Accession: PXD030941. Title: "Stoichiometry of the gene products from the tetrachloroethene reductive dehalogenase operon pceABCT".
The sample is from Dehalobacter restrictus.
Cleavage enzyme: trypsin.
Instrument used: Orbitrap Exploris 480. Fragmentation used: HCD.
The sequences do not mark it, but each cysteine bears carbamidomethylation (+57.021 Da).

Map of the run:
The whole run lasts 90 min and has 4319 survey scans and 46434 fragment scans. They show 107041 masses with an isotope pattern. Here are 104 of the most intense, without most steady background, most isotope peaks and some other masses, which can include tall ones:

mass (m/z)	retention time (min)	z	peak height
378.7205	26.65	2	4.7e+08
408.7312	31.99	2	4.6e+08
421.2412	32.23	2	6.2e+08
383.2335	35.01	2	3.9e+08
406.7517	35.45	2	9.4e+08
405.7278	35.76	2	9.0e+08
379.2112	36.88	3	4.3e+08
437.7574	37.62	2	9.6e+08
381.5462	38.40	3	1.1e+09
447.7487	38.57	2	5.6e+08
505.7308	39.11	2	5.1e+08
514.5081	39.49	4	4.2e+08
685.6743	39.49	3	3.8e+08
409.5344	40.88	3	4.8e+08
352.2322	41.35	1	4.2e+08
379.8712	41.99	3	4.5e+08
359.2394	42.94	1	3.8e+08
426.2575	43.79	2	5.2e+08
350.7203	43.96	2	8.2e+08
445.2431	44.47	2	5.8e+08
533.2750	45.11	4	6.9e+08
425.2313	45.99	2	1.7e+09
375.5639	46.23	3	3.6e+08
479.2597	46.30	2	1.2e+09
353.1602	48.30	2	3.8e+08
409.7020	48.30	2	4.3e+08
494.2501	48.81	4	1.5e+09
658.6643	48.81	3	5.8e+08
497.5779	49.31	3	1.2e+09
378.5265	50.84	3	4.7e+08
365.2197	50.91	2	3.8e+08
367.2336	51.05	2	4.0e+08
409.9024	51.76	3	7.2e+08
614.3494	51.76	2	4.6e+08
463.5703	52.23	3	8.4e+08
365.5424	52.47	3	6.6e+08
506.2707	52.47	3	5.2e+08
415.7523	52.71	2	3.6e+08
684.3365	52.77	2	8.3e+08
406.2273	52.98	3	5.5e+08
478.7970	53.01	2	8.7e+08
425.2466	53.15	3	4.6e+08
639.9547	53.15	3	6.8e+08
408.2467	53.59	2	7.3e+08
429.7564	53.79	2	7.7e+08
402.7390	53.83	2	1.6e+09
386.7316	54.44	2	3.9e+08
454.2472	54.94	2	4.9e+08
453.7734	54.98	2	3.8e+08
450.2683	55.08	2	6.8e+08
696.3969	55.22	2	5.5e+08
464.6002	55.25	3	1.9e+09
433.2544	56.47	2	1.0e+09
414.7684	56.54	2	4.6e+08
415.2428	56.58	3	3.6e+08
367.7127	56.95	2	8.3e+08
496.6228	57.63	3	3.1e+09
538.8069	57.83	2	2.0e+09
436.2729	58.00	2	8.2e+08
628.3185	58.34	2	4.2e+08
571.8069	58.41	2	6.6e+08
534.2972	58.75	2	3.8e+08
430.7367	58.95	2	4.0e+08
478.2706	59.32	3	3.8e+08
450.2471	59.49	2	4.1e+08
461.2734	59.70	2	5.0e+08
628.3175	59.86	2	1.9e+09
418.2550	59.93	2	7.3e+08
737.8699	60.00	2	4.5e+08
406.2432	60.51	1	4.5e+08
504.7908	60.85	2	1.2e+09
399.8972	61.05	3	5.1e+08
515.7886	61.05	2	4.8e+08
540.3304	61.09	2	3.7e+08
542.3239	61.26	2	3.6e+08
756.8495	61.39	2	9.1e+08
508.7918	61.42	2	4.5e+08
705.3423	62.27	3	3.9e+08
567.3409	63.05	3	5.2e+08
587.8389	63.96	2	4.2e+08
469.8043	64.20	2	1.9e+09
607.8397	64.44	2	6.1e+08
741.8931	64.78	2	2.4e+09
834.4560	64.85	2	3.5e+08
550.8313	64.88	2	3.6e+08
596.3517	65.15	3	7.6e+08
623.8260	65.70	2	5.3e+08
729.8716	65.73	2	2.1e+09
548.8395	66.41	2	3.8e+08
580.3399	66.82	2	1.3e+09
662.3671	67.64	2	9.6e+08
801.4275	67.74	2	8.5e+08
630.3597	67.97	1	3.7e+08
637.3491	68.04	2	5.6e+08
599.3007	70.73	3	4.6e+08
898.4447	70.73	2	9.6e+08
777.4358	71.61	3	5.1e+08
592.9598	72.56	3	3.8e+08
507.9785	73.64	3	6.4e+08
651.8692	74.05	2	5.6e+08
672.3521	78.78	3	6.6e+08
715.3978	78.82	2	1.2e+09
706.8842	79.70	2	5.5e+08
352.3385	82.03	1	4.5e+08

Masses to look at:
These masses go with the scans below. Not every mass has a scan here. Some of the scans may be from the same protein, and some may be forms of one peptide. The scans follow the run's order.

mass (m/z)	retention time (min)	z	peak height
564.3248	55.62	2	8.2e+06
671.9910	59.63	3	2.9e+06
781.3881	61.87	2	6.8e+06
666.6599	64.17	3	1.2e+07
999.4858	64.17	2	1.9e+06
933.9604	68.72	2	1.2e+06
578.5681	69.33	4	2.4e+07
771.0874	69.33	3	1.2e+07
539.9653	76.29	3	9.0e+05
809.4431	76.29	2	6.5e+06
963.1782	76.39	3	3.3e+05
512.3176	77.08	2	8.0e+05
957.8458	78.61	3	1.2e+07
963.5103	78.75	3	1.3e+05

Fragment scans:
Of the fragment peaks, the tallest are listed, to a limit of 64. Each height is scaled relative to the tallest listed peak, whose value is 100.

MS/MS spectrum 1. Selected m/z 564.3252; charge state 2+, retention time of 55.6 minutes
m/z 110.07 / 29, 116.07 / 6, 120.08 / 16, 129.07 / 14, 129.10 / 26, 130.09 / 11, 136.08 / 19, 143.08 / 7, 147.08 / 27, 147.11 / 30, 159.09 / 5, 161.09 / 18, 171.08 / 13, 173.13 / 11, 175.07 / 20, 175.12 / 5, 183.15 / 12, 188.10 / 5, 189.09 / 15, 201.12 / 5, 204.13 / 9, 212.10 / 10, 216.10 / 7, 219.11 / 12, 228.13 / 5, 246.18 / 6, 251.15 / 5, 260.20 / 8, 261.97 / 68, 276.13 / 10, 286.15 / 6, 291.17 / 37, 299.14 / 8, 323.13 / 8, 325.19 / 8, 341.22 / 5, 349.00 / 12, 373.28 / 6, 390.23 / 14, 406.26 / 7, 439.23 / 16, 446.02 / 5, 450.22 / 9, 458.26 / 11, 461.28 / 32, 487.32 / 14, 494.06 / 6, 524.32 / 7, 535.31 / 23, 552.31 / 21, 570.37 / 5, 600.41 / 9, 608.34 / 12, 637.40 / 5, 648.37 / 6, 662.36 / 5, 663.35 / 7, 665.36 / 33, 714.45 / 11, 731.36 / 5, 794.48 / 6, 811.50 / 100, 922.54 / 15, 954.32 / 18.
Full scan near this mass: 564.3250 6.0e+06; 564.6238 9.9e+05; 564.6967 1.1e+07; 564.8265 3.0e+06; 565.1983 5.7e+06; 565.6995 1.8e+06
What it could be:
1) TSQPNLNLLK (99%)
Marked peaks:
m/z 110.07 / 29 <unassigned>, 116.07 / 6 <unassigned>, 120.08 / 16 <unassigned>, 129.07 / 14 <unassigned>, 129.10 / 26 <y_1-H2O>, 130.09 / 11 <y_1-NH3>, 136.08 / 19 <unassigned>, 143.08 / 7 <unassigned>, 147.08 / 27 <unassigned>, 147.11 / 30 <y_1>, 159.09 / 5 <unassigned>, 161.09 / 18 <a_2>, 171.08 / 13 <b_2-H2O>, 173.13 / 11 <unassigned>, 175.07 / 20 <unassigned>, 175.12 / 5 <unassigned>, 183.15 / 12 <unassigned>, 188.10 / 5 <unassigned>, 189.09 / 15 <b_2>, 201.12 / 5 <unassigned>, 204.13 / 9 <unassigned>, 212.10 / 10 <unassigned>, 216.10 / 7 <unassigned>, 219.11 / 12 <unassigned>, 228.13 / 5 <unassigned>, 246.18 / 6 <unassigned>, 251.15 / 5 <unassigned>, 260.20 / 8 <y_2>, 261.97 / 68 <unassigned>, 276.13 / 10 <unassigned>, 286.15 / 6 <unassigned>, 291.17 / 37 <unassigned>, 299.14 / 8 <b_3-H2O>, 323.13 / 8 <unassigned>, 325.19 / 8 <int. PNL>, 341.22 / 5 <int. LNL>, 349.00 / 12 <unassigned>, 373.28 / 6 <y_3>, 390.23 / 14 <unassigned>, 406.26 / 7 <y_7^2>, 439.23 / 16 <int. PNLN>, 446.02 / 5 <unassigned>, 450.22 / 9 <unassigned>, 458.26 / 11 <unassigned>, 461.28 / 32 <unassigned>, 487.32 / 14 <y_4>, 494.06 / 6 <unassigned>, 524.32 / 7 <unassigned>, 535.31 / 23 <unassigned>, 552.31 / 21 <int. PNLNL>, 570.37 / 5 <unassigned>, 600.41 / 9 <y_5>, 608.34 / 12 <unassigned>, 637.40 / 5 <unassigned>, 648.37 / 6 <unassigned>, 662.36 / 5 <unassigned>, 663.35 / 7 <unassigned>, 665.36 / 33 <unassigned>, 714.45 / 11 <y_6>, 731.36 / 5 <unassigned>, 794.48 / 6 <y_7-NH3>, 811.50 / 100 <y_7>, 922.54 / 15 <y_8-NH3>, 954.32 / 18 <unassigned>.

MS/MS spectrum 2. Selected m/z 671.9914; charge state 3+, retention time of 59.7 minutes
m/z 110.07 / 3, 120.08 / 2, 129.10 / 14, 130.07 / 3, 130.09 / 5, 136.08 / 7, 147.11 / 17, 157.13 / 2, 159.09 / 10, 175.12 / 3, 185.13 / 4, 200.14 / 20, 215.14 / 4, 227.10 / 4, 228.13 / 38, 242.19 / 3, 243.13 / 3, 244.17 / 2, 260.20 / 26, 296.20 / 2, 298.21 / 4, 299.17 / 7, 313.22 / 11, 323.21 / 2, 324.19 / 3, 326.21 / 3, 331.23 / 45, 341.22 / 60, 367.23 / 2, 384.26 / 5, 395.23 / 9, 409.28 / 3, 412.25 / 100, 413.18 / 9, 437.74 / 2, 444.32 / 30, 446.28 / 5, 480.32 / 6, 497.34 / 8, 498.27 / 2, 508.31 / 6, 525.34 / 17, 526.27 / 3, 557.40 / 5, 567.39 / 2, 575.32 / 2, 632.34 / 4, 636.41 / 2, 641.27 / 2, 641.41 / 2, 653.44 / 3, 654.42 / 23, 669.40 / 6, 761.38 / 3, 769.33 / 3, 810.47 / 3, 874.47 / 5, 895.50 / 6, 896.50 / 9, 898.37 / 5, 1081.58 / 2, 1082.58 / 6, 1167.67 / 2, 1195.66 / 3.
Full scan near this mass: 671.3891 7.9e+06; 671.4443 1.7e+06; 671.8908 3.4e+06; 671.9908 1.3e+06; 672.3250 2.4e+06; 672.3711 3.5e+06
What it could be:
1) HTDTWQEIEPQIM[Oxidation]EIK (90%)
Marked peaks:
m/z 110.07 / 3 <imm. H>, 120.08 / 2 <unassigned>, 129.10 / 14 <y_1-H2O>, 130.07 / 3 <unassigned>, 130.09 / 5 <y_1-NH3>, 136.08 / 7 <unassigned>, 147.11 / 17 <y_1>, 157.13 / 2 <unassigned>, 159.09 / 10 <imm. W>, 175.12 / 3 <unassigned>, 185.13 / 4 <unassigned>, 200.14 / 20 <unassigned>, 215.14 / 4 <unassigned>, 227.10 / 4 <unassigned>, 228.13 / 38 <unassigned>, 242.19 / 3 <y_2-H2O>, 243.13 / 3 <unassigned>, 244.17 / 2 <unassigned>, 260.20 / 26 <y_2>, 296.20 / 2 <unassigned>, 298.21 / 4 <unassigned>, 299.17 / 7 <unassigned>, 313.22 / 11 <unassigned>, 323.21 / 2 <unassigned>, 324.19 / 3 <unassigned>, 326.21 / 3 <unassigned>, 331.23 / 45 <unassigned>, 341.22 / 60 <unassigned>, 367.23 / 2 <unassigned>, 384.26 / 5 <unassigned>, 395.23 / 9 <unassigned>, 409.28 / 3 <unassigned>, 412.25 / 100 <unassigned>, 413.18 / 9 <unassigned>, 437.74 / 2 <y_7^2>, 444.32 / 30 <unassigned>, 446.28 / 5 <unassigned>, 480.32 / 6 <unassigned>, 497.34 / 8 <unassigned>, 498.27 / 2 <unassigned>, 508.31 / 6 <unassigned>, 525.34 / 17 <unassigned>, 526.27 / 3 <unassigned>, 557.40 / 5 <unassigned>, 567.39 / 2 <unassigned>, 575.32 / 2 <unassigned>, 632.34 / 4 <y_5-NH3>, 636.41 / 2 <unassigned>, 641.27 / 2 <b_5>, 641.41 / 2 <unassigned>, 653.44 / 3 <unassigned>, 654.42 / 23 <unassigned>, 669.40 / 6 <unassigned>, 761.38 / 3 <unassigned>, 769.33 / 3 <b_6>, 810.47 / 3 <y_7-CH4SO>, 874.47 / 5 <y_7>, 895.50 / 6 <unassigned>, 896.50 / 9 <unassigned>, 898.37 / 5 <b_7>, 1081.58 / 2 <unassigned>, 1082.58 / 6 <unassigned>, 1167.67 / 2 <unassigned>, 1195.66 / 3 <unassigned>.
Probable co-eluting peptide: RGIGTAIPEWIK (2+), giving y_3 446.28, y_4 575.32, b_7 669.40, b_9 895.50, b_10 1081.58

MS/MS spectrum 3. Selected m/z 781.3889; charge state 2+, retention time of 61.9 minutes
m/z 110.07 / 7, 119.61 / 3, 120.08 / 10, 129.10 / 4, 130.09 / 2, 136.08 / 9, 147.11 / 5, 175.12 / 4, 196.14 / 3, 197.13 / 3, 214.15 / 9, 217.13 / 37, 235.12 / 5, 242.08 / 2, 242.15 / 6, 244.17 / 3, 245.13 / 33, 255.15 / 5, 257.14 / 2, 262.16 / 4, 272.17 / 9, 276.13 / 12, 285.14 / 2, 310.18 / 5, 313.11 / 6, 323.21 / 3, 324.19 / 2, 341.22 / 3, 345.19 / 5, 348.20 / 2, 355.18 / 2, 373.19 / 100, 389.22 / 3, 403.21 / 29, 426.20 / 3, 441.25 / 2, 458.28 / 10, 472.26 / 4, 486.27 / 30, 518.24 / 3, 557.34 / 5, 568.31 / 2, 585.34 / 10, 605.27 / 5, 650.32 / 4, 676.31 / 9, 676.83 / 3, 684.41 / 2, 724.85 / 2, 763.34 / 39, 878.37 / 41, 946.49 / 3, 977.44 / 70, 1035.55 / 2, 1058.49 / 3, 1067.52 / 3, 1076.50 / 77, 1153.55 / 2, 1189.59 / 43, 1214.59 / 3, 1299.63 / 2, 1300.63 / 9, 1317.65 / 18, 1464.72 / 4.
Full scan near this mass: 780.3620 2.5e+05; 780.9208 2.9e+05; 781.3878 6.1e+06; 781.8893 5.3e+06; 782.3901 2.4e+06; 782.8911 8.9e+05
What it could be:
1) PFQIVVDSASDMPR (99%)
Marked peaks:
m/z 110.07 / 7 <unassigned>, 119.61 / 3 <unassigned>, 120.08 / 10 <imm. F>, 129.10 / 4 <unassigned>, 130.09 / 2 <unassigned>, 136.08 / 9 <unassigned>, 147.11 / 5 <unassigned>, 175.12 / 4 <y_1>, 196.14 / 3 <unassigned>, 197.13 / 3 <unassigned>, 214.15 / 9 <int. QI-CO>, 217.13 / 37 <a_2>, 235.12 / 5 <unassigned>, 242.08 / 2 <unassigned>, 242.15 / 6 <int. QI>, 244.17 / 3 <unassigned>, 245.13 / 33 <b_2>, 255.15 / 5 <y_2-NH3>, 257.14 / 2 <unassigned>, 262.16 / 4 <unassigned>, 272.17 / 9 <y_2>, 276.13 / 12 <int. FQ>, 285.14 / 2 <unassigned>, 310.18 / 5 <unassigned>, 313.11 / 6 <unassigned>, 323.21 / 3 <unassigned>, 324.19 / 2 <unassigned>, 341.22 / 3 <int. QIV>, 345.19 / 5 <a_3>, 348.20 / 2 <unassigned>, 355.18 / 2 <b_3-H2O>, 373.19 / 100 <b_3>, 389.22 / 3 <int. FQI>, 403.21 / 29 <y_3>, 426.20 / 3 <unassigned>, 441.25 / 2 <unassigned>, 458.28 / 10 <a_4>, 472.26 / 4 <unassigned>, 486.27 / 30 <b_4>, 518.24 / 3 <y_4>, 557.34 / 5 <a_5>, 568.31 / 2 <b_5-NH3>, 585.34 / 10 <b_5>, 605.27 / 5 <y_5>, 650.32 / 4 <y_12-H2O^2>, 676.31 / 9 <y_6>, 676.83 / 3 <unassigned>, 684.41 / 2 <b_6>, 724.85 / 2 <unassigned>, 763.34 / 39 <y_7>, 878.37 / 41 <y_8>, 946.49 / 3 <unassigned>, 977.44 / 70 <y_9>, 1035.55 / 2 <unassigned>, 1058.49 / 3 <y_10-H2O>, 1067.52 / 3 <unassigned>, 1076.50 / 77 <y_10>, 1153.55 / 2 <unassigned>, 1189.59 / 43 <y_11>, 1214.59 / 3 <unassigned>, 1299.63 / 2 <y_12-H2O>, 1300.63 / 9 <y_12-NH3>, 1317.65 / 18 <y_12>, 1464.72 / 4 <y_13>.

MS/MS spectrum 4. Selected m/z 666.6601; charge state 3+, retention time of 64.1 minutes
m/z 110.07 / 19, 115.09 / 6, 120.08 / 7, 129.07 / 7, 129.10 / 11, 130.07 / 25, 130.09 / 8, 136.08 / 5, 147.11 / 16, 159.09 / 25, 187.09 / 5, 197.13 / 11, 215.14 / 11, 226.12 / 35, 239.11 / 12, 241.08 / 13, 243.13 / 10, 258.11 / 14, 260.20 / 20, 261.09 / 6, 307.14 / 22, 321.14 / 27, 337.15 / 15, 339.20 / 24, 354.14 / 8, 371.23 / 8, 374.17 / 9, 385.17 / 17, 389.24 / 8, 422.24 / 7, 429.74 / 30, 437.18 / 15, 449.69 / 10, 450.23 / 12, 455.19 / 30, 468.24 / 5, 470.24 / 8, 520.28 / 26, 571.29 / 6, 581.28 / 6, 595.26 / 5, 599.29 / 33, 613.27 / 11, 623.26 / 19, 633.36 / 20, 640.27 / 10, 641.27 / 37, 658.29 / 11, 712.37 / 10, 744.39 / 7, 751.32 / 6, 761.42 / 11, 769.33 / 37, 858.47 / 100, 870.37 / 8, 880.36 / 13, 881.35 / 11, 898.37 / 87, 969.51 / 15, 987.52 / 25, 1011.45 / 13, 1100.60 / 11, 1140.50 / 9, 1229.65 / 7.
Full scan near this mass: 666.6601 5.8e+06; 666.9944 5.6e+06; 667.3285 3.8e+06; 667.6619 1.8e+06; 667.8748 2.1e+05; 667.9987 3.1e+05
Relative to scan 2, this peptide measures about 15.99 Da lighter. Shared peaks include scan 2's b_5, b_6, b_7, y_1 and y_2. Shifted by that mass, divided by the ion's charge: that scan's y_7 to 858.47, y_7^2 to 429.74.
What it could be:
1) HTDTWQEIEPQIMEIK (99%)
Marked peaks:
m/z 110.07 / 19 <imm. H>, 115.09 / 6 <unassigned>, 120.08 / 7 <unassigned>, 129.07 / 7 <unassigned>, 129.10 / 11 <y_1-H2O>, 130.07 / 25 <unassigned>, 130.09 / 8 <y_1-NH3>, 136.08 / 5 <unassigned>, 147.11 / 16 <y_1>, 159.09 / 25 <imm. W>, 187.09 / 5 <unassigned>, 197.13 / 11 <unassigned>, 215.14 / 11 <int. EI-CO>, 226.12 / 35 <int. PQ>, 239.11 / 12 <b_2>, 241.08 / 13 <unassigned>, 243.13 / 10 <int. EI>, 258.11 / 14 <int. QE>, 260.20 / 20 <y_2>, 261.09 / 6 <int. ME>, 307.14 / 22 <unassigned>, 321.14 / 27 <b_5^2>, 337.15 / 15 <unassigned>, 339.20 / 24 <int. PQI>, 354.14 / 8 <b_3>, 371.23 / 8 <y_3-H2O>, 374.17 / 9 <int. IME>, 385.17 / 17 <b_6^2>, 389.24 / 8 <y_3>, 422.24 / 7 <unassigned>, 429.74 / 30 <y_7^2>, 437.18 / 15 <b_4-H2O>, 449.69 / 10 <b_7^2>, 450.23 / 12 <unassigned>, 455.19 / 30 <b_4>, 468.24 / 5 <int. IEPQ>, 470.24 / 8 <int. PQIM>, 520.28 / 26 <y_4>, 571.29 / 6 <unassigned>, 581.28 / 6 <unassigned>, 595.26 / 5 <unassigned>, 599.29 / 33 <int. PQIME>, 613.27 / 11 <a_5>, 623.26 / 19 <b_5-H2O>, 633.36 / 20 <y_5>, 640.27 / 10 <unassigned>, 641.27 / 37 <b_5>, 658.29 / 11 <unassigned>, 712.37 / 10 <int. PQIMEI>, 744.39 / 7 <y_6-NH3>, 751.32 / 6 <b_6-H2O>, 761.42 / 11 <y_6>, 769.33 / 37 <b_6>, 858.47 / 100 <y_7>, 870.37 / 8 <a_7>, 880.36 / 13 <b_7-H2O>, 881.35 / 11 <b_7-NH3>, 898.37 / 87 <b_7>, 969.51 / 15 <y_8-H2O>, 987.52 / 25 <y_8>, 1011.45 / 13 <b_8>, 1100.60 / 11 <y_9>, 1140.50 / 9 <b_9>, 1229.65 / 7 <y_10>.

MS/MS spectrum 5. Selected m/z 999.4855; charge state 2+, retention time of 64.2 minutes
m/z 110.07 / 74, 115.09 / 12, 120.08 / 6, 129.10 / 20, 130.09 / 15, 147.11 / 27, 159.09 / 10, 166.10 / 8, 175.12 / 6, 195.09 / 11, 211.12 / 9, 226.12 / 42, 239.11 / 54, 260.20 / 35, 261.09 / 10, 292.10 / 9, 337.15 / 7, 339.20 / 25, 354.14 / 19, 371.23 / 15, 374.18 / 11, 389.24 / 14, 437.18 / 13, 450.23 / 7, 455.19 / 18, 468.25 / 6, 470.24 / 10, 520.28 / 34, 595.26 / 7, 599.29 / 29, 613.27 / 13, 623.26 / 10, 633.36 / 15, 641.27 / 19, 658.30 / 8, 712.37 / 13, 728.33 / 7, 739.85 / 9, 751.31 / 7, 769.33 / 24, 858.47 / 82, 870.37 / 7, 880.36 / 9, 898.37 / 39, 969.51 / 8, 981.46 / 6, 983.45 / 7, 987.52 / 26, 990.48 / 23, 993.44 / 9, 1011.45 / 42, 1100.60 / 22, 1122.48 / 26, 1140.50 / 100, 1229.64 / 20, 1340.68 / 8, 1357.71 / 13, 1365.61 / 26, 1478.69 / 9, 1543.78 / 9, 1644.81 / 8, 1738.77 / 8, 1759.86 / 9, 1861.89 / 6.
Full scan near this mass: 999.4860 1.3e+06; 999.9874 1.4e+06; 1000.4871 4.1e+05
Same neutral mass as scan 4, at another charge and at about the same time. Shared peaks include scan 4's y_2, y_3, y_4, y_5, y_7, y_8, y_9 and y_10.
What it could be:
1) HTDTWQEIEPQIMEIK (99%)
Marked peaks:
m/z 110.07 / 74 <imm. H>, 115.09 / 12 <unassigned>, 120.08 / 6 <unassigned>, 129.10 / 20 <y_1-H2O>, 130.09 / 15 <y_1-NH3>, 147.11 / 27 <y_1>, 159.09 / 10 <imm. W>, 166.10 / 8 <unassigned>, 175.12 / 6 <unassigned>, 195.09 / 11 <unassigned>, 211.12 / 9 <a_2>, 226.12 / 42 <int. PQ>, 239.11 / 54 <b_2>, 260.20 / 35 <y_2>, 261.09 / 10 <int. ME>, 292.10 / 9 <unassigned>, 337.15 / 7 <unassigned>, 339.20 / 25 <int. PQI>, 354.14 / 19 <b_3>, 371.23 / 15 <y_3-H2O>, 374.18 / 11 <int. IME>, 389.24 / 14 <y_3>, 437.18 / 13 <b_4-H2O>, 450.23 / 7 <unassigned>, 455.19 / 18 <b_4>, 468.25 / 6 <int. IEPQ>, 470.24 / 10 <int. PQIM>, 520.28 / 34 <y_4>, 595.26 / 7 <unassigned>, 599.29 / 29 <int. PQIME>, 613.27 / 13 <a_5>, 623.26 / 10 <b_5-H2O>, 633.36 / 15 <y_5>, 641.27 / 19 <b_5>, 658.30 / 8 <unassigned>, 712.37 / 13 <int. PQIMEI>, 728.33 / 7 <unassigned>, 739.85 / 9 <b_12^2>, 751.31 / 7 <b_6-H2O>, 769.33 / 24 <b_6>, 858.47 / 82 <y_7>, 870.37 / 7 <a_7>, 880.36 / 9 <b_7-H2O>, 898.37 / 39 <b_7>, 969.51 / 8 <y_8-H2O>, 981.46 / 6 <unassigned>, 983.45 / 7 <unassigned>, 987.52 / 26 <y_8>, 990.48 / 23 <precursor-H2O^2>, 993.44 / 9 <b_8-H2O>, 1011.45 / 42 <b_8>, 1100.60 / 22 <y_9>, 1122.48 / 26 <b_9-H2O>, 1140.50 / 100 <b_9>, 1229.64 / 20 <y_10>, 1340.68 / 8 <y_11-NH3>, 1357.71 / 13 <y_11>, 1365.61 / 26 <b_11>, 1478.69 / 9 <b_12>, 1543.78 / 9 <y_12>, 1644.81 / 8 <unassigned>, 1738.77 / 8 <b_14>, 1759.86 / 9 <y_14>, 1861.89 / 6 <unassigned>.

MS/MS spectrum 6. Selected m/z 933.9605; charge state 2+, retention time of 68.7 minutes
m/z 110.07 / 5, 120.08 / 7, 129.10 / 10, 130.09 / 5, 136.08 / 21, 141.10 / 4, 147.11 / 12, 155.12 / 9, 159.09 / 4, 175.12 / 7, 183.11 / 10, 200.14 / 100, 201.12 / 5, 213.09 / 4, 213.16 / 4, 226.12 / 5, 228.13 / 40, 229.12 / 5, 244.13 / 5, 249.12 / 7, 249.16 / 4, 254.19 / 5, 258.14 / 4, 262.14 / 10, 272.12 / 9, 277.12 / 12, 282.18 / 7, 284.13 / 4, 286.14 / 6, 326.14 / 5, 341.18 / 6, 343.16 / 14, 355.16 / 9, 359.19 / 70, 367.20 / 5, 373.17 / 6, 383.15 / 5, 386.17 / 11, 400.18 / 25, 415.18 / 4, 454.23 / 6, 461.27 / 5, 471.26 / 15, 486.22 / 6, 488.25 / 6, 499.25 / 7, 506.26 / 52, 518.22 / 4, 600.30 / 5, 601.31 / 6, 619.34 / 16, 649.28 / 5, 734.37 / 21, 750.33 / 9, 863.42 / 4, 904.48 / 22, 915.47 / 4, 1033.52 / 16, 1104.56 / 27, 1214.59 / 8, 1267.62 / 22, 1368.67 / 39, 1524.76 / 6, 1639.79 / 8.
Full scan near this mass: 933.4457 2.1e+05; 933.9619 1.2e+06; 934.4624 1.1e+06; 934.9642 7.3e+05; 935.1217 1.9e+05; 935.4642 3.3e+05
What it could be:
1) NIDGVTYAEGIDIFPDK (99%)
Marked peaks:
m/z 110.07 / 5 <unassigned>, 120.08 / 7 <imm. F>, 129.10 / 10 <y_1-H2O>, 130.09 / 5 <y_1-NH3>, 136.08 / 21 <imm. Y>, 141.10 / 4 <unassigned>, 147.11 / 12 <y_1>, 155.12 / 9 <unassigned>, 159.09 / 4 <unassigned>, 175.12 / 7 <unassigned>, 183.11 / 10 <int. VT-H2O>, 200.14 / 100 <a_2>, 201.12 / 5 <int. VT>, 213.09 / 4 <int. PD>, 213.16 / 4 <unassigned>, 226.12 / 5 <unassigned>, 228.13 / 40 <b_2>, 229.12 / 5 <int. ID>, 244.13 / 5 <y_2-H2O>, 249.12 / 7 <unassigned>, 249.16 / 4 <unassigned>, 254.19 / 5 <unassigned>, 258.14 / 4 <int. GVT>, 262.14 / 10 <y_2>, 272.12 / 9 <int. DGV>, 277.12 / 12 <unassigned>, 282.18 / 7 <unassigned>, 284.13 / 4 <unassigned>, 286.14 / 6 <int. IDG>, 326.14 / 5 <b_3-NH3>, 341.18 / 6 <y_3-H2O>, 343.16 / 14 <b_3>, 355.16 / 9 <unassigned>, 359.19 / 70 <y_3>, 367.20 / 5 <unassigned>, 373.17 / 6 <int. DGVT>, 383.15 / 5 <b_4-NH3>, 386.17 / 11 <unassigned>, 400.18 / 25 <b_4>, 415.18 / 4 <int. EGID>, 454.23 / 6 <unassigned>, 461.27 / 5 <unassigned>, 471.26 / 15 <a_5>, 486.22 / 6 <unassigned>, 488.25 / 6 <y_4-H2O>, 499.25 / 7 <b_5>, 506.26 / 52 <y_4>, 518.22 / 4 <unassigned>, 600.30 / 5 <b_6>, 601.31 / 6 <unassigned>, 619.34 / 16 <y_5>, 649.28 / 5 <unassigned>, 734.37 / 21 <y_6>, 750.33 / 9 <unassigned>, 863.42 / 4 <unassigned>, 904.48 / 22 <y_8>, 915.47 / 4 <unassigned>, 1033.52 / 16 <y_9>, 1104.56 / 27 <y_10>, 1214.59 / 8 <unassigned>, 1267.62 / 22 <y_11>, 1368.67 / 39 <y_12>, 1524.76 / 6 <y_14>, 1639.79 / 8 <y_15>.

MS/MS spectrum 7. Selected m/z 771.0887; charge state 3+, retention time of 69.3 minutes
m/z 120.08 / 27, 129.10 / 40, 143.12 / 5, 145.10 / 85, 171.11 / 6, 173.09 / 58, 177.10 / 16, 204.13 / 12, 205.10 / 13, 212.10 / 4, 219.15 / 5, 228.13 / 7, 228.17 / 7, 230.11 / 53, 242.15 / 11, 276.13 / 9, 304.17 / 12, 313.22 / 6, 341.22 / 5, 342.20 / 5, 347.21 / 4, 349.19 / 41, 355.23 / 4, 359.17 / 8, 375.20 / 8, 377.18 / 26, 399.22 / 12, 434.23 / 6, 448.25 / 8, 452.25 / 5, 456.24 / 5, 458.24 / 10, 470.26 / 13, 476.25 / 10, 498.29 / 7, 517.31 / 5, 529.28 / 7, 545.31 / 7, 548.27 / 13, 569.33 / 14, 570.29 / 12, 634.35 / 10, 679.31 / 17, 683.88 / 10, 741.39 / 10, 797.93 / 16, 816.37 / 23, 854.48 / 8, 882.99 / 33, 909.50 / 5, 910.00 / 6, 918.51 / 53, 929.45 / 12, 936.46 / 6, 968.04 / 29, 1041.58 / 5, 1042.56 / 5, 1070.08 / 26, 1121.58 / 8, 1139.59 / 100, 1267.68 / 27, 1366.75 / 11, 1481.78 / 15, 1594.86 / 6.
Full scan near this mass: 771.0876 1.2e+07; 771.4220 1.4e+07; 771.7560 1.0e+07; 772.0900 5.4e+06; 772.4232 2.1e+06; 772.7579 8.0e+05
What it could be:
1) TAGFVAGLLDVKPILHMNTEGK (99%)
Marked peaks:
m/z 120.08 / 27 <imm. F>, 129.10 / 40 <y_1-H2O>, 143.12 / 5 <int. VA-CO>, 145.10 / 85 <a_2>, 171.11 / 6 <int. VA>, 173.09 / 58 <b_2>, 177.10 / 16 <int. GF-CO>, 204.13 / 12 <y_2>, 205.10 / 13 <int. GF>, 212.10 / 4 <b_3-H2O>, 219.15 / 5 <unassigned>, 228.13 / 7 <int. VAG>, 228.17 / 7 <int. VK>, 230.11 / 53 <b_3>, 242.15 / 11 <int. AGL>, 276.13 / 9 <int. AGF>, 304.17 / 12 <int. GFV>, 313.22 / 6 <unassigned>, 341.22 / 5 <int. VAGL>, 342.20 / 5 <int. LLD>, 347.21 / 4 <unassigned>, 349.19 / 41 <a_4>, 355.23 / 4 <int. AGLL>, 359.17 / 8 <b_4-H2O>, 375.20 / 8 <int. AGFV>, 377.18 / 26 <b_4>, 399.22 / 12 <int. GLLD>, 434.23 / 6 <y_4>, 448.25 / 8 <a_5>, 452.25 / 5 <unassigned>, 456.24 / 5 <unassigned>, 458.24 / 10 <b_5-H2O>, 470.26 / 13 <unassigned>, 476.25 / 10 <b_5>, 498.29 / 7 <unassigned>, 517.31 / 5 <unassigned>, 529.28 / 7 <b_6-H2O>, 545.31 / 7 <unassigned>, 548.27 / 13 <y_5>, 569.33 / 14 <unassigned>, 570.29 / 12 <y_10^2>, 634.35 / 10 <y_11^2>, 679.31 / 17 <y_6>, 683.88 / 10 <y_12^2>, 741.39 / 10 <y_13^2>, 797.93 / 16 <y_14^2>, 816.37 / 23 <y_7>, 854.48 / 8 <y_15^2>, 882.99 / 33 <y_16^2>, 909.50 / 5 <y_17-H2O^2>, 910.00 / 6 <y_17-NH3^2>, 918.51 / 53 <y_17^2>, 929.45 / 12 <y_8>, 936.46 / 6 <unassigned>, 968.04 / 29 <y_18^2>, 1041.58 / 5 <y_19^2>, 1042.56 / 5 <unassigned>, 1070.08 / 26 <y_20^2>, 1121.58 / 8 <y_10-H2O>, 1139.59 / 100 <y_10>, 1267.68 / 27 <y_11>, 1366.75 / 11 <y_12>, 1481.78 / 15 <y_13>, 1594.86 / 6 <y_14>.

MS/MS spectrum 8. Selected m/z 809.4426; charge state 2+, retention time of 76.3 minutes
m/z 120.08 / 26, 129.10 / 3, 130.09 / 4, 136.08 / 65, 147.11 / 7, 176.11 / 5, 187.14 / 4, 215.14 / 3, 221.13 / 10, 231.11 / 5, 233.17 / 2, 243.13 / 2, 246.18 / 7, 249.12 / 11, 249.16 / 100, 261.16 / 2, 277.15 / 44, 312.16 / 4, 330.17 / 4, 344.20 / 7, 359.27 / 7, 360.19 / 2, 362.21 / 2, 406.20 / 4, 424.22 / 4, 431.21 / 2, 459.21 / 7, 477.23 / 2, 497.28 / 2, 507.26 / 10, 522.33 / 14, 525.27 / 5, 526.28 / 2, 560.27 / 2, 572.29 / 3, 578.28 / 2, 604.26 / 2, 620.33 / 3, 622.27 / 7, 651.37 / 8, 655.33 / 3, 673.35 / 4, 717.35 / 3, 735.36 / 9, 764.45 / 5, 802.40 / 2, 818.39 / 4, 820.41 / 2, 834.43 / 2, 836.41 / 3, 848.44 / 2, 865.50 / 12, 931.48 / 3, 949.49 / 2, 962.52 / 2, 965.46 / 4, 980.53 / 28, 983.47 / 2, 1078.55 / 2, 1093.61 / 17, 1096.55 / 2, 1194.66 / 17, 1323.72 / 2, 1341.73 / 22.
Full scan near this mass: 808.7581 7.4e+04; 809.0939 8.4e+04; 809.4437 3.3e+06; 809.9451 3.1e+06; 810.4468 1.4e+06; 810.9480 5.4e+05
What it could be:
1) YIFTIDTLEYLVK (99%)
Marked peaks:
m/z 120.08 / 26 <imm. F>, 129.10 / 3 <y_1-H2O>, 130.09 / 4 <y_1-NH3>, 136.08 / 65 <imm. Y>, 147.11 / 7 <y_1>, 176.11 / 5 <unassigned>, 187.14 / 4 <int. TI-CO>, 215.14 / 3 <int. TI>, 221.13 / 10 <int. FT-CO>, 231.11 / 5 <int. FT-H2O>, 233.17 / 2 <int. IF-CO>, 243.13 / 2 <int. LE>, 246.18 / 7 <y_2>, 249.12 / 11 <int. FT>, 249.16 / 100 <a_2>, 261.16 / 2 <int. IF>, 277.15 / 44 <b_2>, 312.16 / 4 <int. TID-H2O>, 330.17 / 4 <int. TID>, 344.20 / 7 <int. IFT-H2O>, 359.27 / 7 <y_3>, 360.19 / 2 <unassigned>, 362.21 / 2 <int. IFT>, 406.20 / 4 <int. LEY>, 424.22 / 4 <b_3>, 431.21 / 2 <int. TIDT>, 459.21 / 7 <int. DTLE>, 477.23 / 2 <int. FTID>, 497.28 / 2 <a_4>, 507.26 / 10 <b_4-H2O>, 522.33 / 14 <y_4>, 525.27 / 5 <b_4>, 526.28 / 2 <unassigned>, 560.27 / 2 <unassigned>, 572.29 / 3 <unassigned>, 578.28 / 2 <unassigned>, 604.26 / 2 <unassigned>, 620.33 / 3 <unassigned>, 622.27 / 7 <unassigned>, 651.37 / 8 <y_5>, 655.33 / 3 <unassigned>, 673.35 / 4 <unassigned>, 717.35 / 3 <unassigned>, 735.36 / 9 <unassigned>, 764.45 / 5 <y_6>, 802.40 / 2 <unassigned>, 818.39 / 4 <unassigned>, 820.41 / 2 <unassigned>, 834.43 / 2 <unassigned>, 836.41 / 3 <unassigned>, 848.44 / 2 <unassigned>, 865.50 / 12 <y_7>, 931.48 / 3 <unassigned>, 949.49 / 2 <unassigned>, 962.52 / 2 <y_8-H2O>, 965.46 / 4 <unassigned>, 980.53 / 28 <y_8>, 983.47 / 2 <unassigned>, 1078.55 / 2 <b_9-H2O>, 1093.61 / 17 <y_9>, 1096.55 / 2 <b_9>, 1194.66 / 17 <y_10>, 1323.72 / 2 <y_11-H2O>, 1341.73 / 22 <y_11>.

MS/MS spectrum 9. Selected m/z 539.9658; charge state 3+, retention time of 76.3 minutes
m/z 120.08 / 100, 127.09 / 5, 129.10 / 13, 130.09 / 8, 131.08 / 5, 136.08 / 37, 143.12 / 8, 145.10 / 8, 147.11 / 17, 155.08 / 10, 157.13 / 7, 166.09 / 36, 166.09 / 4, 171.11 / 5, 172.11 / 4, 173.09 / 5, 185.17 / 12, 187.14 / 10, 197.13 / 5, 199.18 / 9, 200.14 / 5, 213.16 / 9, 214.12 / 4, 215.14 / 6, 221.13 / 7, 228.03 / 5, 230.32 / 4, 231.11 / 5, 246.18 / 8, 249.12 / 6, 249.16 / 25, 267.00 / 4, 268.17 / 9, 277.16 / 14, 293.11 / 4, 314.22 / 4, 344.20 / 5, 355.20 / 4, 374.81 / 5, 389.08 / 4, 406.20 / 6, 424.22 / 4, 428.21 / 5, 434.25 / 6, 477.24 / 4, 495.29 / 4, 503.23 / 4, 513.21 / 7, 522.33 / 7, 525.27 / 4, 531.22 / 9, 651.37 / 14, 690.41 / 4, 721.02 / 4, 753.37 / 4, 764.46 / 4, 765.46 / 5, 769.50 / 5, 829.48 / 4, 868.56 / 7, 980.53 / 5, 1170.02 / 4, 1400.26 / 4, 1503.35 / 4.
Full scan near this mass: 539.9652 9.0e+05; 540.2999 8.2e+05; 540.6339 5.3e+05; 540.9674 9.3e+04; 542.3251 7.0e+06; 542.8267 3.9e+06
The same neutral mass as scan 8, in a different charge state and at about the same time. The peaks in common include scan 8's b_3, b_4, y_1, y_2, y_4, y_5, y_6 and y_8.
What it could be:
1) YIFTIDTLEYLVK (99%)
Marked peaks:
m/z 120.08 / 100 <imm. F>, 127.09 / 5 <unassigned>, 129.10 / 13 <y_1-H2O>, 130.09 / 8 <y_1-NH3>, 131.08 / 5 <unassigned>, 136.08 / 37 <imm. Y>, 143.12 / 8 <unassigned>, 145.10 / 8 <unassigned>, 147.11 / 17 <y_1>, 155.08 / 10 <unassigned>, 157.13 / 7 <unassigned>, 166.09 / 36 <unassigned>, 166.09 / 4 <unassigned>, 171.11 / 5 <unassigned>, 172.11 / 4 <unassigned>, 173.09 / 5 <unassigned>, 185.17 / 12 <int. LV-CO>, 187.14 / 10 <int. TI-CO>, 197.13 / 5 <int. TI-H2O>, 199.18 / 9 <unassigned>, 200.14 / 5 <unassigned>, 213.16 / 9 <int. LV>, 214.12 / 4 <unassigned>, 215.14 / 6 <int. TI>, 221.13 / 7 <int. FT-CO>, 228.03 / 5 <unassigned>, 230.32 / 4 <unassigned>, 231.11 / 5 <int. FT-H2O>, 246.18 / 8 <y_2>, 249.12 / 6 <int. FT>, 249.16 / 25 <a_2>, 267.00 / 4 <unassigned>, 268.17 / 9 <unassigned>, 277.16 / 14 <b_2>, 293.11 / 4 <int. EY>, 314.22 / 4 <unassigned>, 344.20 / 5 <unassigned>, 355.20 / 4 <unassigned>, 374.81 / 5 <unassigned>, 389.08 / 4 <unassigned>, 406.20 / 6 <int. LEY>, 424.22 / 4 <b_3>, 428.21 / 5 <unassigned>, 434.25 / 6 <unassigned>, 477.24 / 4 <int. FTID>, 495.29 / 4 <unassigned>, 503.23 / 4 <unassigned>, 513.21 / 7 <unassigned>, 522.33 / 7 <y_4>, 525.27 / 4 <b_4>, 531.22 / 9 <unassigned>, 651.37 / 14 <y_5>, 690.41 / 4 <unassigned>, 721.02 / 4 <unassigned>, 753.37 / 4 <b_6>, 764.46 / 4 <y_6>, 765.46 / 5 <unassigned>, 769.50 / 5 <unassigned>, 829.48 / 4 <unassigned>, 868.56 / 7 <unassigned>, 980.53 / 5 <y_8>, 1170.02 / 4 <unassigned>, 1400.26 / 4 <unassigned>, 1503.35 / 4 <unassigned>.

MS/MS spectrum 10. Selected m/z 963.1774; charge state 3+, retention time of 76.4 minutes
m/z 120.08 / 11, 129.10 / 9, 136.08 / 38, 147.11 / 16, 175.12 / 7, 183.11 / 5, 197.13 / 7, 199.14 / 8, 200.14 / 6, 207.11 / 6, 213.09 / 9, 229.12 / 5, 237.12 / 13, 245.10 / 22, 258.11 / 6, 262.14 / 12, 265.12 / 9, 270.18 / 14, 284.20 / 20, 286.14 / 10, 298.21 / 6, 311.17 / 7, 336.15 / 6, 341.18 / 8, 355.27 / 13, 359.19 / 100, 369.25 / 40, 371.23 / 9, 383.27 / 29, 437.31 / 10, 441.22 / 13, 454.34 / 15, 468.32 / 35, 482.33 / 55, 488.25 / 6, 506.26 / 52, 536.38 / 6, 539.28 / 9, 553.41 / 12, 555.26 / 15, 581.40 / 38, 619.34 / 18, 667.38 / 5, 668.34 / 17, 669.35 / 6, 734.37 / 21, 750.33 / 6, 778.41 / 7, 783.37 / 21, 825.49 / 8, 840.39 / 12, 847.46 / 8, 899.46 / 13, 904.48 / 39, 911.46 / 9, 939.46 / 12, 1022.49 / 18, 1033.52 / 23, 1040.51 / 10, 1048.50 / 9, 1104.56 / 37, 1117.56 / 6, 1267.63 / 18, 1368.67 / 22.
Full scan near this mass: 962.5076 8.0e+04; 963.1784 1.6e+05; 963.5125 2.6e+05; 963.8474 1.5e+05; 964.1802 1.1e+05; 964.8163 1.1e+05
Relative to scan 6, the neutral mass is about 1020.60 Da heavier. Shared peaks include that scan's y_4, y_5, y_6, y_8, y_9, y_10, y_11 and y_12.
What it could be:
1) LGIVVVPM[Oxidation]PVNIDGVTYAEGIDIFPDK (99%)
Marked peaks:
m/z 120.08 / 11 <imm. F>, 129.10 / 9 <y_1-H2O>, 136.08 / 38 <imm. Y>, 147.11 / 16 <y_1>, 175.12 / 7 <unassigned>, 183.11 / 5 <unassigned>, 197.13 / 7 <int. VP>, 199.14 / 8 <int. VV>, 200.14 / 6 <unassigned>, 207.11 / 6 <unassigned>, 213.09 / 9 <int. PD>, 229.12 / 5 <int. ID>, 237.12 / 13 <int. TY-CO>, 245.10 / 22 <int. PM[Oxidation]>, 258.11 / 6 <int. AEG>, 262.14 / 12 <y_2>, 265.12 / 9 <int. TY>, 270.18 / 14 <int. GIV>, 284.20 / 20 <b_3>, 286.14 / 10 <int. IDG>, 298.21 / 6 <int. VVV>, 311.17 / 7 <int. PVN>, 336.15 / 6 <int. TYA>, 341.18 / 8 <y_3-H2O>, 355.27 / 13 <a_4>, 359.19 / 100 <y_3>, 369.25 / 40 <int. GIVV>, 371.23 / 9 <unassigned>, 383.27 / 29 <b_4>, 437.31 / 10 <unassigned>, 441.22 / 13 <int. VPM[Oxidation]P>, 454.34 / 15 <a_5>, 468.32 / 35 <unassigned>, 482.33 / 55 <b_5>, 488.25 / 6 <y_4-H2O>, 506.26 / 52 <y_4>, 536.38 / 6 <unassigned>, 539.28 / 9 <int. PVNID>, 553.41 / 12 <a_6>, 555.26 / 15 <int. PM[Oxidation]PVN>, 581.40 / 38 <b_6>, 619.34 / 18 <y_5>, 667.38 / 5 <unassigned>, 668.34 / 17 <int. PM[Oxidation]PVNI>, 669.35 / 6 <unassigned>, 734.37 / 21 <y_6>, 750.33 / 6 <unassigned>, 778.41 / 7 <unassigned>, 783.37 / 21 <unassigned>, 825.49 / 8 <b_8>, 840.39 / 12 <unassigned>, 847.46 / 8 <y_7>, 899.46 / 13 <unassigned>, 904.48 / 39 <y_8>, 911.46 / 9 <unassigned>, 939.46 / 12 <unassigned>, 1022.49 / 18 <unassigned>, 1033.52 / 23 <y_9>, 1040.51 / 10 <unassigned>, 1048.50 / 9 <unassigned>, 1104.56 / 37 <y_10>, 1117.56 / 6 <unassigned>, 1267.63 / 18 <y_11>, 1368.67 / 22 <y_12>.

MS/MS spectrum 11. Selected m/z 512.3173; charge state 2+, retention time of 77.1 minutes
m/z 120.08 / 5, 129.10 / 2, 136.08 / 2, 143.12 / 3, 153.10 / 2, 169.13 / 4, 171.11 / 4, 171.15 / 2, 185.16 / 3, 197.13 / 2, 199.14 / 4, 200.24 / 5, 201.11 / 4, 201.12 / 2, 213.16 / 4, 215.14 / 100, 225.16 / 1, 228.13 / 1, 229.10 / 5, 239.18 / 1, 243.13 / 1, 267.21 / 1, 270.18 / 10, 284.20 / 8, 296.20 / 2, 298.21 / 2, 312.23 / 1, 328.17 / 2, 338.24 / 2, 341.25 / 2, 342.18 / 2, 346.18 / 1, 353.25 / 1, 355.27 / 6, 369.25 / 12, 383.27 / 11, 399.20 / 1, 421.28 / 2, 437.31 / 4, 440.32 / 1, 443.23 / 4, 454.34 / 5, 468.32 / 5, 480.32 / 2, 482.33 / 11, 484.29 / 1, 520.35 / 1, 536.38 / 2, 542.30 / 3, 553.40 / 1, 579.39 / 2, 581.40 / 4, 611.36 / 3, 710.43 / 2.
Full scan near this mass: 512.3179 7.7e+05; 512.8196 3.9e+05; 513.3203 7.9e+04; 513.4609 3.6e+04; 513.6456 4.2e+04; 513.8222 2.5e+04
Compared with scan 10, this peptide measures about 1863.89 Da lighter. Recurring here: scan 10's b_3, b_4, b_5 and b_6.
What it could be:
1) LGIVVVPMPV (99%)
Marked peaks:
m/z 120.08 / 5 <unassigned>, 129.10 / 2 <unassigned>, 136.08 / 2 <unassigned>, 143.12 / 3 <a_2>, 153.10 / 2 <b_2-H2O>, 169.13 / 4 <unassigned>, 171.11 / 4 <b_2>, 171.15 / 2 <int. VV-CO>, 185.16 / 3 <int. IV-CO>, 197.13 / 2 <y_2-H2O>, 199.14 / 4 <int. VV>, 200.24 / 5 <unassigned>, 201.11 / 4 <int. PM-CO>, 201.12 / 2 <unassigned>, 213.16 / 4 <int. IV>, 215.14 / 100 <y_2>, 225.16 / 1 <unassigned>, 228.13 / 1 <unassigned>, 229.10 / 5 <int. PM>, 239.18 / 1 <unassigned>, 243.13 / 1 <unassigned>, 267.21 / 1 <unassigned>, 270.18 / 10 <int. GIV>, 284.20 / 8 <b_3>, 296.20 / 2 <int. VVP>, 298.21 / 2 <int. VVV>, 312.23 / 1 <int. IVV>, 328.17 / 2 <y_3-H2O>, 338.24 / 2 <unassigned>, 341.25 / 2 <unassigned>, 342.18 / 2 <unassigned>, 346.18 / 1 <y_3>, 353.25 / 1 <unassigned>, 355.27 / 6 <a_4>, 369.25 / 12 <int. GIVV>, 383.27 / 11 <b_4>, 399.20 / 1 <unassigned>, 421.28 / 2 <unassigned>, 437.31 / 4 <unassigned>, 440.32 / 1 <unassigned>, 443.23 / 4 <y_4>, 454.34 / 5 <a_5>, 468.32 / 5 <unassigned>, 480.32 / 2 <unassigned>, 482.33 / 11 <b_5>, 484.29 / 1 <unassigned>, 520.35 / 1 <unassigned>, 536.38 / 2 <unassigned>, 542.30 / 3 <y_5>, 553.40 / 1 <a_6>, 579.39 / 2 <unassigned>, 581.40 / 4 <b_6>, 611.36 / 3 <unassigned>, 710.43 / 2 <unassigned>.

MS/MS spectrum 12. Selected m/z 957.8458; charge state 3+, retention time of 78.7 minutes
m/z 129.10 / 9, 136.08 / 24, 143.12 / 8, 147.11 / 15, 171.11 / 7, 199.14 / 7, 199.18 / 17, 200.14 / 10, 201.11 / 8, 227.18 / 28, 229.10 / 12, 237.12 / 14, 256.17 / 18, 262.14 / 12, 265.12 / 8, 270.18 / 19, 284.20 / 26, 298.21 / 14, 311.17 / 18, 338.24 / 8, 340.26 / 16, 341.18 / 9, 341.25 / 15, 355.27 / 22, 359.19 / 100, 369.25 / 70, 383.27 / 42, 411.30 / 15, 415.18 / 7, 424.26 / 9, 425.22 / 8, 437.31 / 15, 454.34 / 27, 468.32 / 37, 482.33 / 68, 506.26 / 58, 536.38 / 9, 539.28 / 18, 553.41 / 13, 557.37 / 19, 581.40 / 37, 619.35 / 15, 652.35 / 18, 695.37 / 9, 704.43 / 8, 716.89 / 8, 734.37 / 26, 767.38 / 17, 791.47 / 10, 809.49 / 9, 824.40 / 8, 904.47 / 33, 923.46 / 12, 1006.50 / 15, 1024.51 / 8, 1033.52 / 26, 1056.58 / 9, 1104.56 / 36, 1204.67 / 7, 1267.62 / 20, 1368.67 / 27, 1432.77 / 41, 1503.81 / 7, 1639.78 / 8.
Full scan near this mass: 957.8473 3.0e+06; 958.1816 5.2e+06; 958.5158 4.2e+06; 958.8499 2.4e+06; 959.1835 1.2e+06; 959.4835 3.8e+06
Against scan 10, this peptide measures about 15.99 Da lighter. The peaks in common include scan 10's y_4, y_5, y_6, y_8, y_9, y_10, y_11 and y_12. Shifted by that mass: scan 10's b_8 to 809.49.
What it could be:
1) LGIVVVPMPVNIDGVTYAEGIDIFPDK (99%)
Marked peaks:
m/z 129.10 / 9 <y_1-H2O>, 136.08 / 24 <imm. Y>, 143.12 / 8 <a_2>, 147.11 / 15 <y_1>, 171.11 / 7 <b_2>, 199.14 / 7 <int. VV>, 199.18 / 17 <unassigned>, 200.14 / 10 <unassigned>, 201.11 / 8 <int. PM-CO>, 227.18 / 28 <unassigned>, 229.10 / 12 <int. PM>, 237.12 / 14 <int. TY-CO>, 256.17 / 18 <unassigned>, 262.14 / 12 <y_2>, 265.12 / 8 <int. TY>, 270.18 / 19 <int. GIV>, 284.20 / 26 <b_3>, 298.21 / 14 <int. VVV>, 311.17 / 18 <int. PVN>, 338.24 / 8 <unassigned>, 340.26 / 16 <unassigned>, 341.18 / 9 <y_3-H2O>, 341.25 / 15 <unassigned>, 355.27 / 22 <a_4>, 359.19 / 100 <y_3>, 369.25 / 70 <int. GIVV>, 383.27 / 42 <b_4>, 411.30 / 15 <int. IVVV>, 415.18 / 7 <int. EGID>, 424.26 / 9 <int. PVNI>, 425.22 / 8 <int. VPMP>, 437.31 / 15 <unassigned>, 454.34 / 27 <a_5>, 468.32 / 37 <unassigned>, 482.33 / 68 <b_5>, 506.26 / 58 <y_4>, 536.38 / 9 <unassigned>, 539.28 / 18 <int. PVNID>, 553.41 / 13 <a_6>, 557.37 / 19 <unassigned>, 581.40 / 37 <b_6>, 619.35 / 15 <y_5>, 652.35 / 18 <int. PMPVNI>, 695.37 / 9 <unassigned>, 704.43 / 8 <unassigned>, 716.89 / 8 <unassigned>, 734.37 / 26 <y_6>, 767.38 / 17 <unassigned>, 791.47 / 10 <unassigned>, 809.49 / 9 <b_8>, 824.40 / 8 <unassigned>, 904.47 / 33 <y_8>, 923.46 / 12 <unassigned>, 1006.50 / 15 <unassigned>, 1024.51 / 8 <unassigned>, 1033.52 / 26 <y_9>, 1056.58 / 9 <unassigned>, 1104.56 / 36 <y_10>, 1204.67 / 7 <unassigned>, 1267.62 / 20 <y_11>, 1368.67 / 27 <y_12>, 1432.77 / 41 <unassigned>, 1503.81 / 7 <unassigned>, 1639.78 / 8 <y_15>.

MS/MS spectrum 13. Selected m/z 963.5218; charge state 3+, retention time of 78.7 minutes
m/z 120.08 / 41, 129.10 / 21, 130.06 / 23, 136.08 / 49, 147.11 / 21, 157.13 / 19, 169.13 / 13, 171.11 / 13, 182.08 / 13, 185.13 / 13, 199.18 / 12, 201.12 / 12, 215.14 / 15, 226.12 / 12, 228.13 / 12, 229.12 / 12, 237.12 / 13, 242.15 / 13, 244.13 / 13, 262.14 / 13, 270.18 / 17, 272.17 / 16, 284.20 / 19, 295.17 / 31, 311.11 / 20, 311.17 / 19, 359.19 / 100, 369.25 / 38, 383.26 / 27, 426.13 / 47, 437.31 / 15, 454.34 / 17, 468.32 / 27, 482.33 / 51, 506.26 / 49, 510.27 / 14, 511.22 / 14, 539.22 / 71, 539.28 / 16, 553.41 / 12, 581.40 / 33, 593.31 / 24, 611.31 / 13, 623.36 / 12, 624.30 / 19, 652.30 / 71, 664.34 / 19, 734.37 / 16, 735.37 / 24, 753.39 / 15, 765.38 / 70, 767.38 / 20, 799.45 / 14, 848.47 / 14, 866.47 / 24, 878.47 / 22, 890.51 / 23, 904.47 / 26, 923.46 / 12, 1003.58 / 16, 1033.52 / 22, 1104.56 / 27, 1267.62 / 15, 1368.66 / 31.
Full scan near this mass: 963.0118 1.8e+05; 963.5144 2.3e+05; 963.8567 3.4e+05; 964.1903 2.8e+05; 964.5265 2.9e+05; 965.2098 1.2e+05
What it could be:
1) LGIVVVPM[Oxidation]PVNIDGVTYAEGIDIFPDK at M+1 (85%)
2) LGIVVVPM[Oxidation]PVN[Deamidated]IDGVTYAEGIDIFPDK (5%)
Deamidation and a 13C precursor both add about 1 Da.
Marked peaks, taking the likeliest candidate:
m/z 120.08 / 41 <imm. F>, 129.10 / 21 <y_1-H2O>, 130.06 / 23 <unassigned>, 136.08 / 49 <imm. Y>, 147.11 / 21 <y_1>, 157.13 / 19 <unassigned>, 169.13 / 13 <unassigned>, 171.11 / 13 <b_2>, 182.08 / 13 <unassigned>, 185.13 / 13 <unassigned>, 199.18 / 12 <unassigned>, 201.12 / 12 <unassigned>, 215.14 / 15 <unassigned>, 226.12 / 12 <unassigned>, 228.13 / 12 <unassigned>, 229.12 / 12 <unassigned>, 237.12 / 13 <unassigned>, 242.15 / 13 <unassigned>, 244.13 / 13 <y_2-H2O>, 262.14 / 13 <y_2>, 270.18 / 17 <int. GIV>, 272.17 / 16 <unassigned>, 284.20 / 19 <b_3>, 295.17 / 31 <unassigned>, 311.11 / 20 <unassigned>, 311.17 / 19 <int. PVN>, 359.19 / 100 <y_3>, 369.25 / 38 <int. GIVV>, 383.26 / 27 <b_4>, 426.13 / 47 <unassigned>, 437.31 / 15 <unassigned>, 454.34 / 17 <a_5>, 468.32 / 27 <unassigned>, 482.33 / 51 <b_5>, 506.26 / 49 <y_4>, 510.27 / 14 <unassigned>, 511.22 / 14 <unassigned>, 539.22 / 71 <unassigned>, 539.28 / 16 <unassigned>, 553.41 / 12 <a_6>, 581.40 / 33 <b_6>, 593.31 / 24 <unassigned>, 611.31 / 13 <unassigned>, 623.36 / 12 <unassigned>, 624.30 / 19 <unassigned>, 652.30 / 71 <unassigned>, 664.34 / 19 <unassigned>, 734.37 / 16 <y_6>, 735.37 / 24 <y_6 13C>, 753.39 / 15 <unassigned>, 765.38 / 70 <unassigned>, 767.38 / 20 <unassigned>, 799.45 / 14 <unassigned>, 848.47 / 14 <unassigned>, 866.47 / 24 <unassigned>, 878.47 / 22 <unassigned>, 890.51 / 23 <unassigned>, 904.47 / 26 <y_8>, 923.46 / 12 <unassigned>, 1003.58 / 16 <unassigned>, 1033.52 / 22 <y_9>, 1104.56 / 27 <y_10>, 1267.62 / 15 <y_11>, 1368.66 / 31 <y_12>.

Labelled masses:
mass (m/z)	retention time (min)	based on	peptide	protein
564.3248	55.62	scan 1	TSQPNLNLLK	DegV family EDD domain-containing protein (A0A857DGR9)
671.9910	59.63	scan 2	HTDTWQEIEPQIM[Oxidation]EIK	DegV family EDD domain-containing protein (A0A857DGR9)
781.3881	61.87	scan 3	PFQIVVDSASDMPR	DegV family EDD domain-containing protein (A0A857DGR9)
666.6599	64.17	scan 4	HTDTWQEIEPQIMEIK	DegV family EDD domain-containing protein (A0A857DGR9)
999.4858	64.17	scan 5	HTDTWQEIEPQIMEIK	DegV family EDD domain-containing protein (A0A857DGR9)
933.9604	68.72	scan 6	NIDGVTYAEGIDIFPDK	DegV family EDD domain-containing protein (A0A857DGR9)
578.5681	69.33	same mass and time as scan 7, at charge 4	TAGFVAGLLDVKPILHMNTEGK	DegV family EDD domain-containing protein (A0A857DGR9)
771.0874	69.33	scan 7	TAGFVAGLLDVKPILHMNTEGK	DegV family EDD domain-containing protein (A0A857DGR9)
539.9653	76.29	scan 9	YIFTIDTLEYLVK	DegV family EDD domain-containing protein (A0A857DGR9)
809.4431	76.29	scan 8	YIFTIDTLEYLVK	DegV family EDD domain-containing protein (A0A857DGR9)
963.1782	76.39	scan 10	LGIVVVPM[Oxidation]PVNIDGVTYAEGIDIFPDK	DegV family EDD domain-containing protein (A0A857DGR9)
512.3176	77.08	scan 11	LGIVVVPMPV	DegV family EDD domain-containing protein (A0A857DGR9)
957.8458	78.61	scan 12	LGIVVVPMPVNIDGVTYAEGIDIFPDK	DegV family EDD domain-containing protein (A0A857DGR9)
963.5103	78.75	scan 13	LGIVVVPM[Oxidation]PVNIDGVTYAEGIDIFPDK at M+1	DegV family EDD domain-containing protein (A0A857DGR9)

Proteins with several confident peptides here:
- Scans 1, 2, 3, 4, 5, 6, 7, 8, 9, 10, 11, 12 and 13: 8 peptides of DegV family EDD domain-containing protein (GQ588_07620, A0A857DGR9). These scans cover residues 2-15, 21-47, 61-70, 137-152, 157-169 and 176-197 of its 285 residues.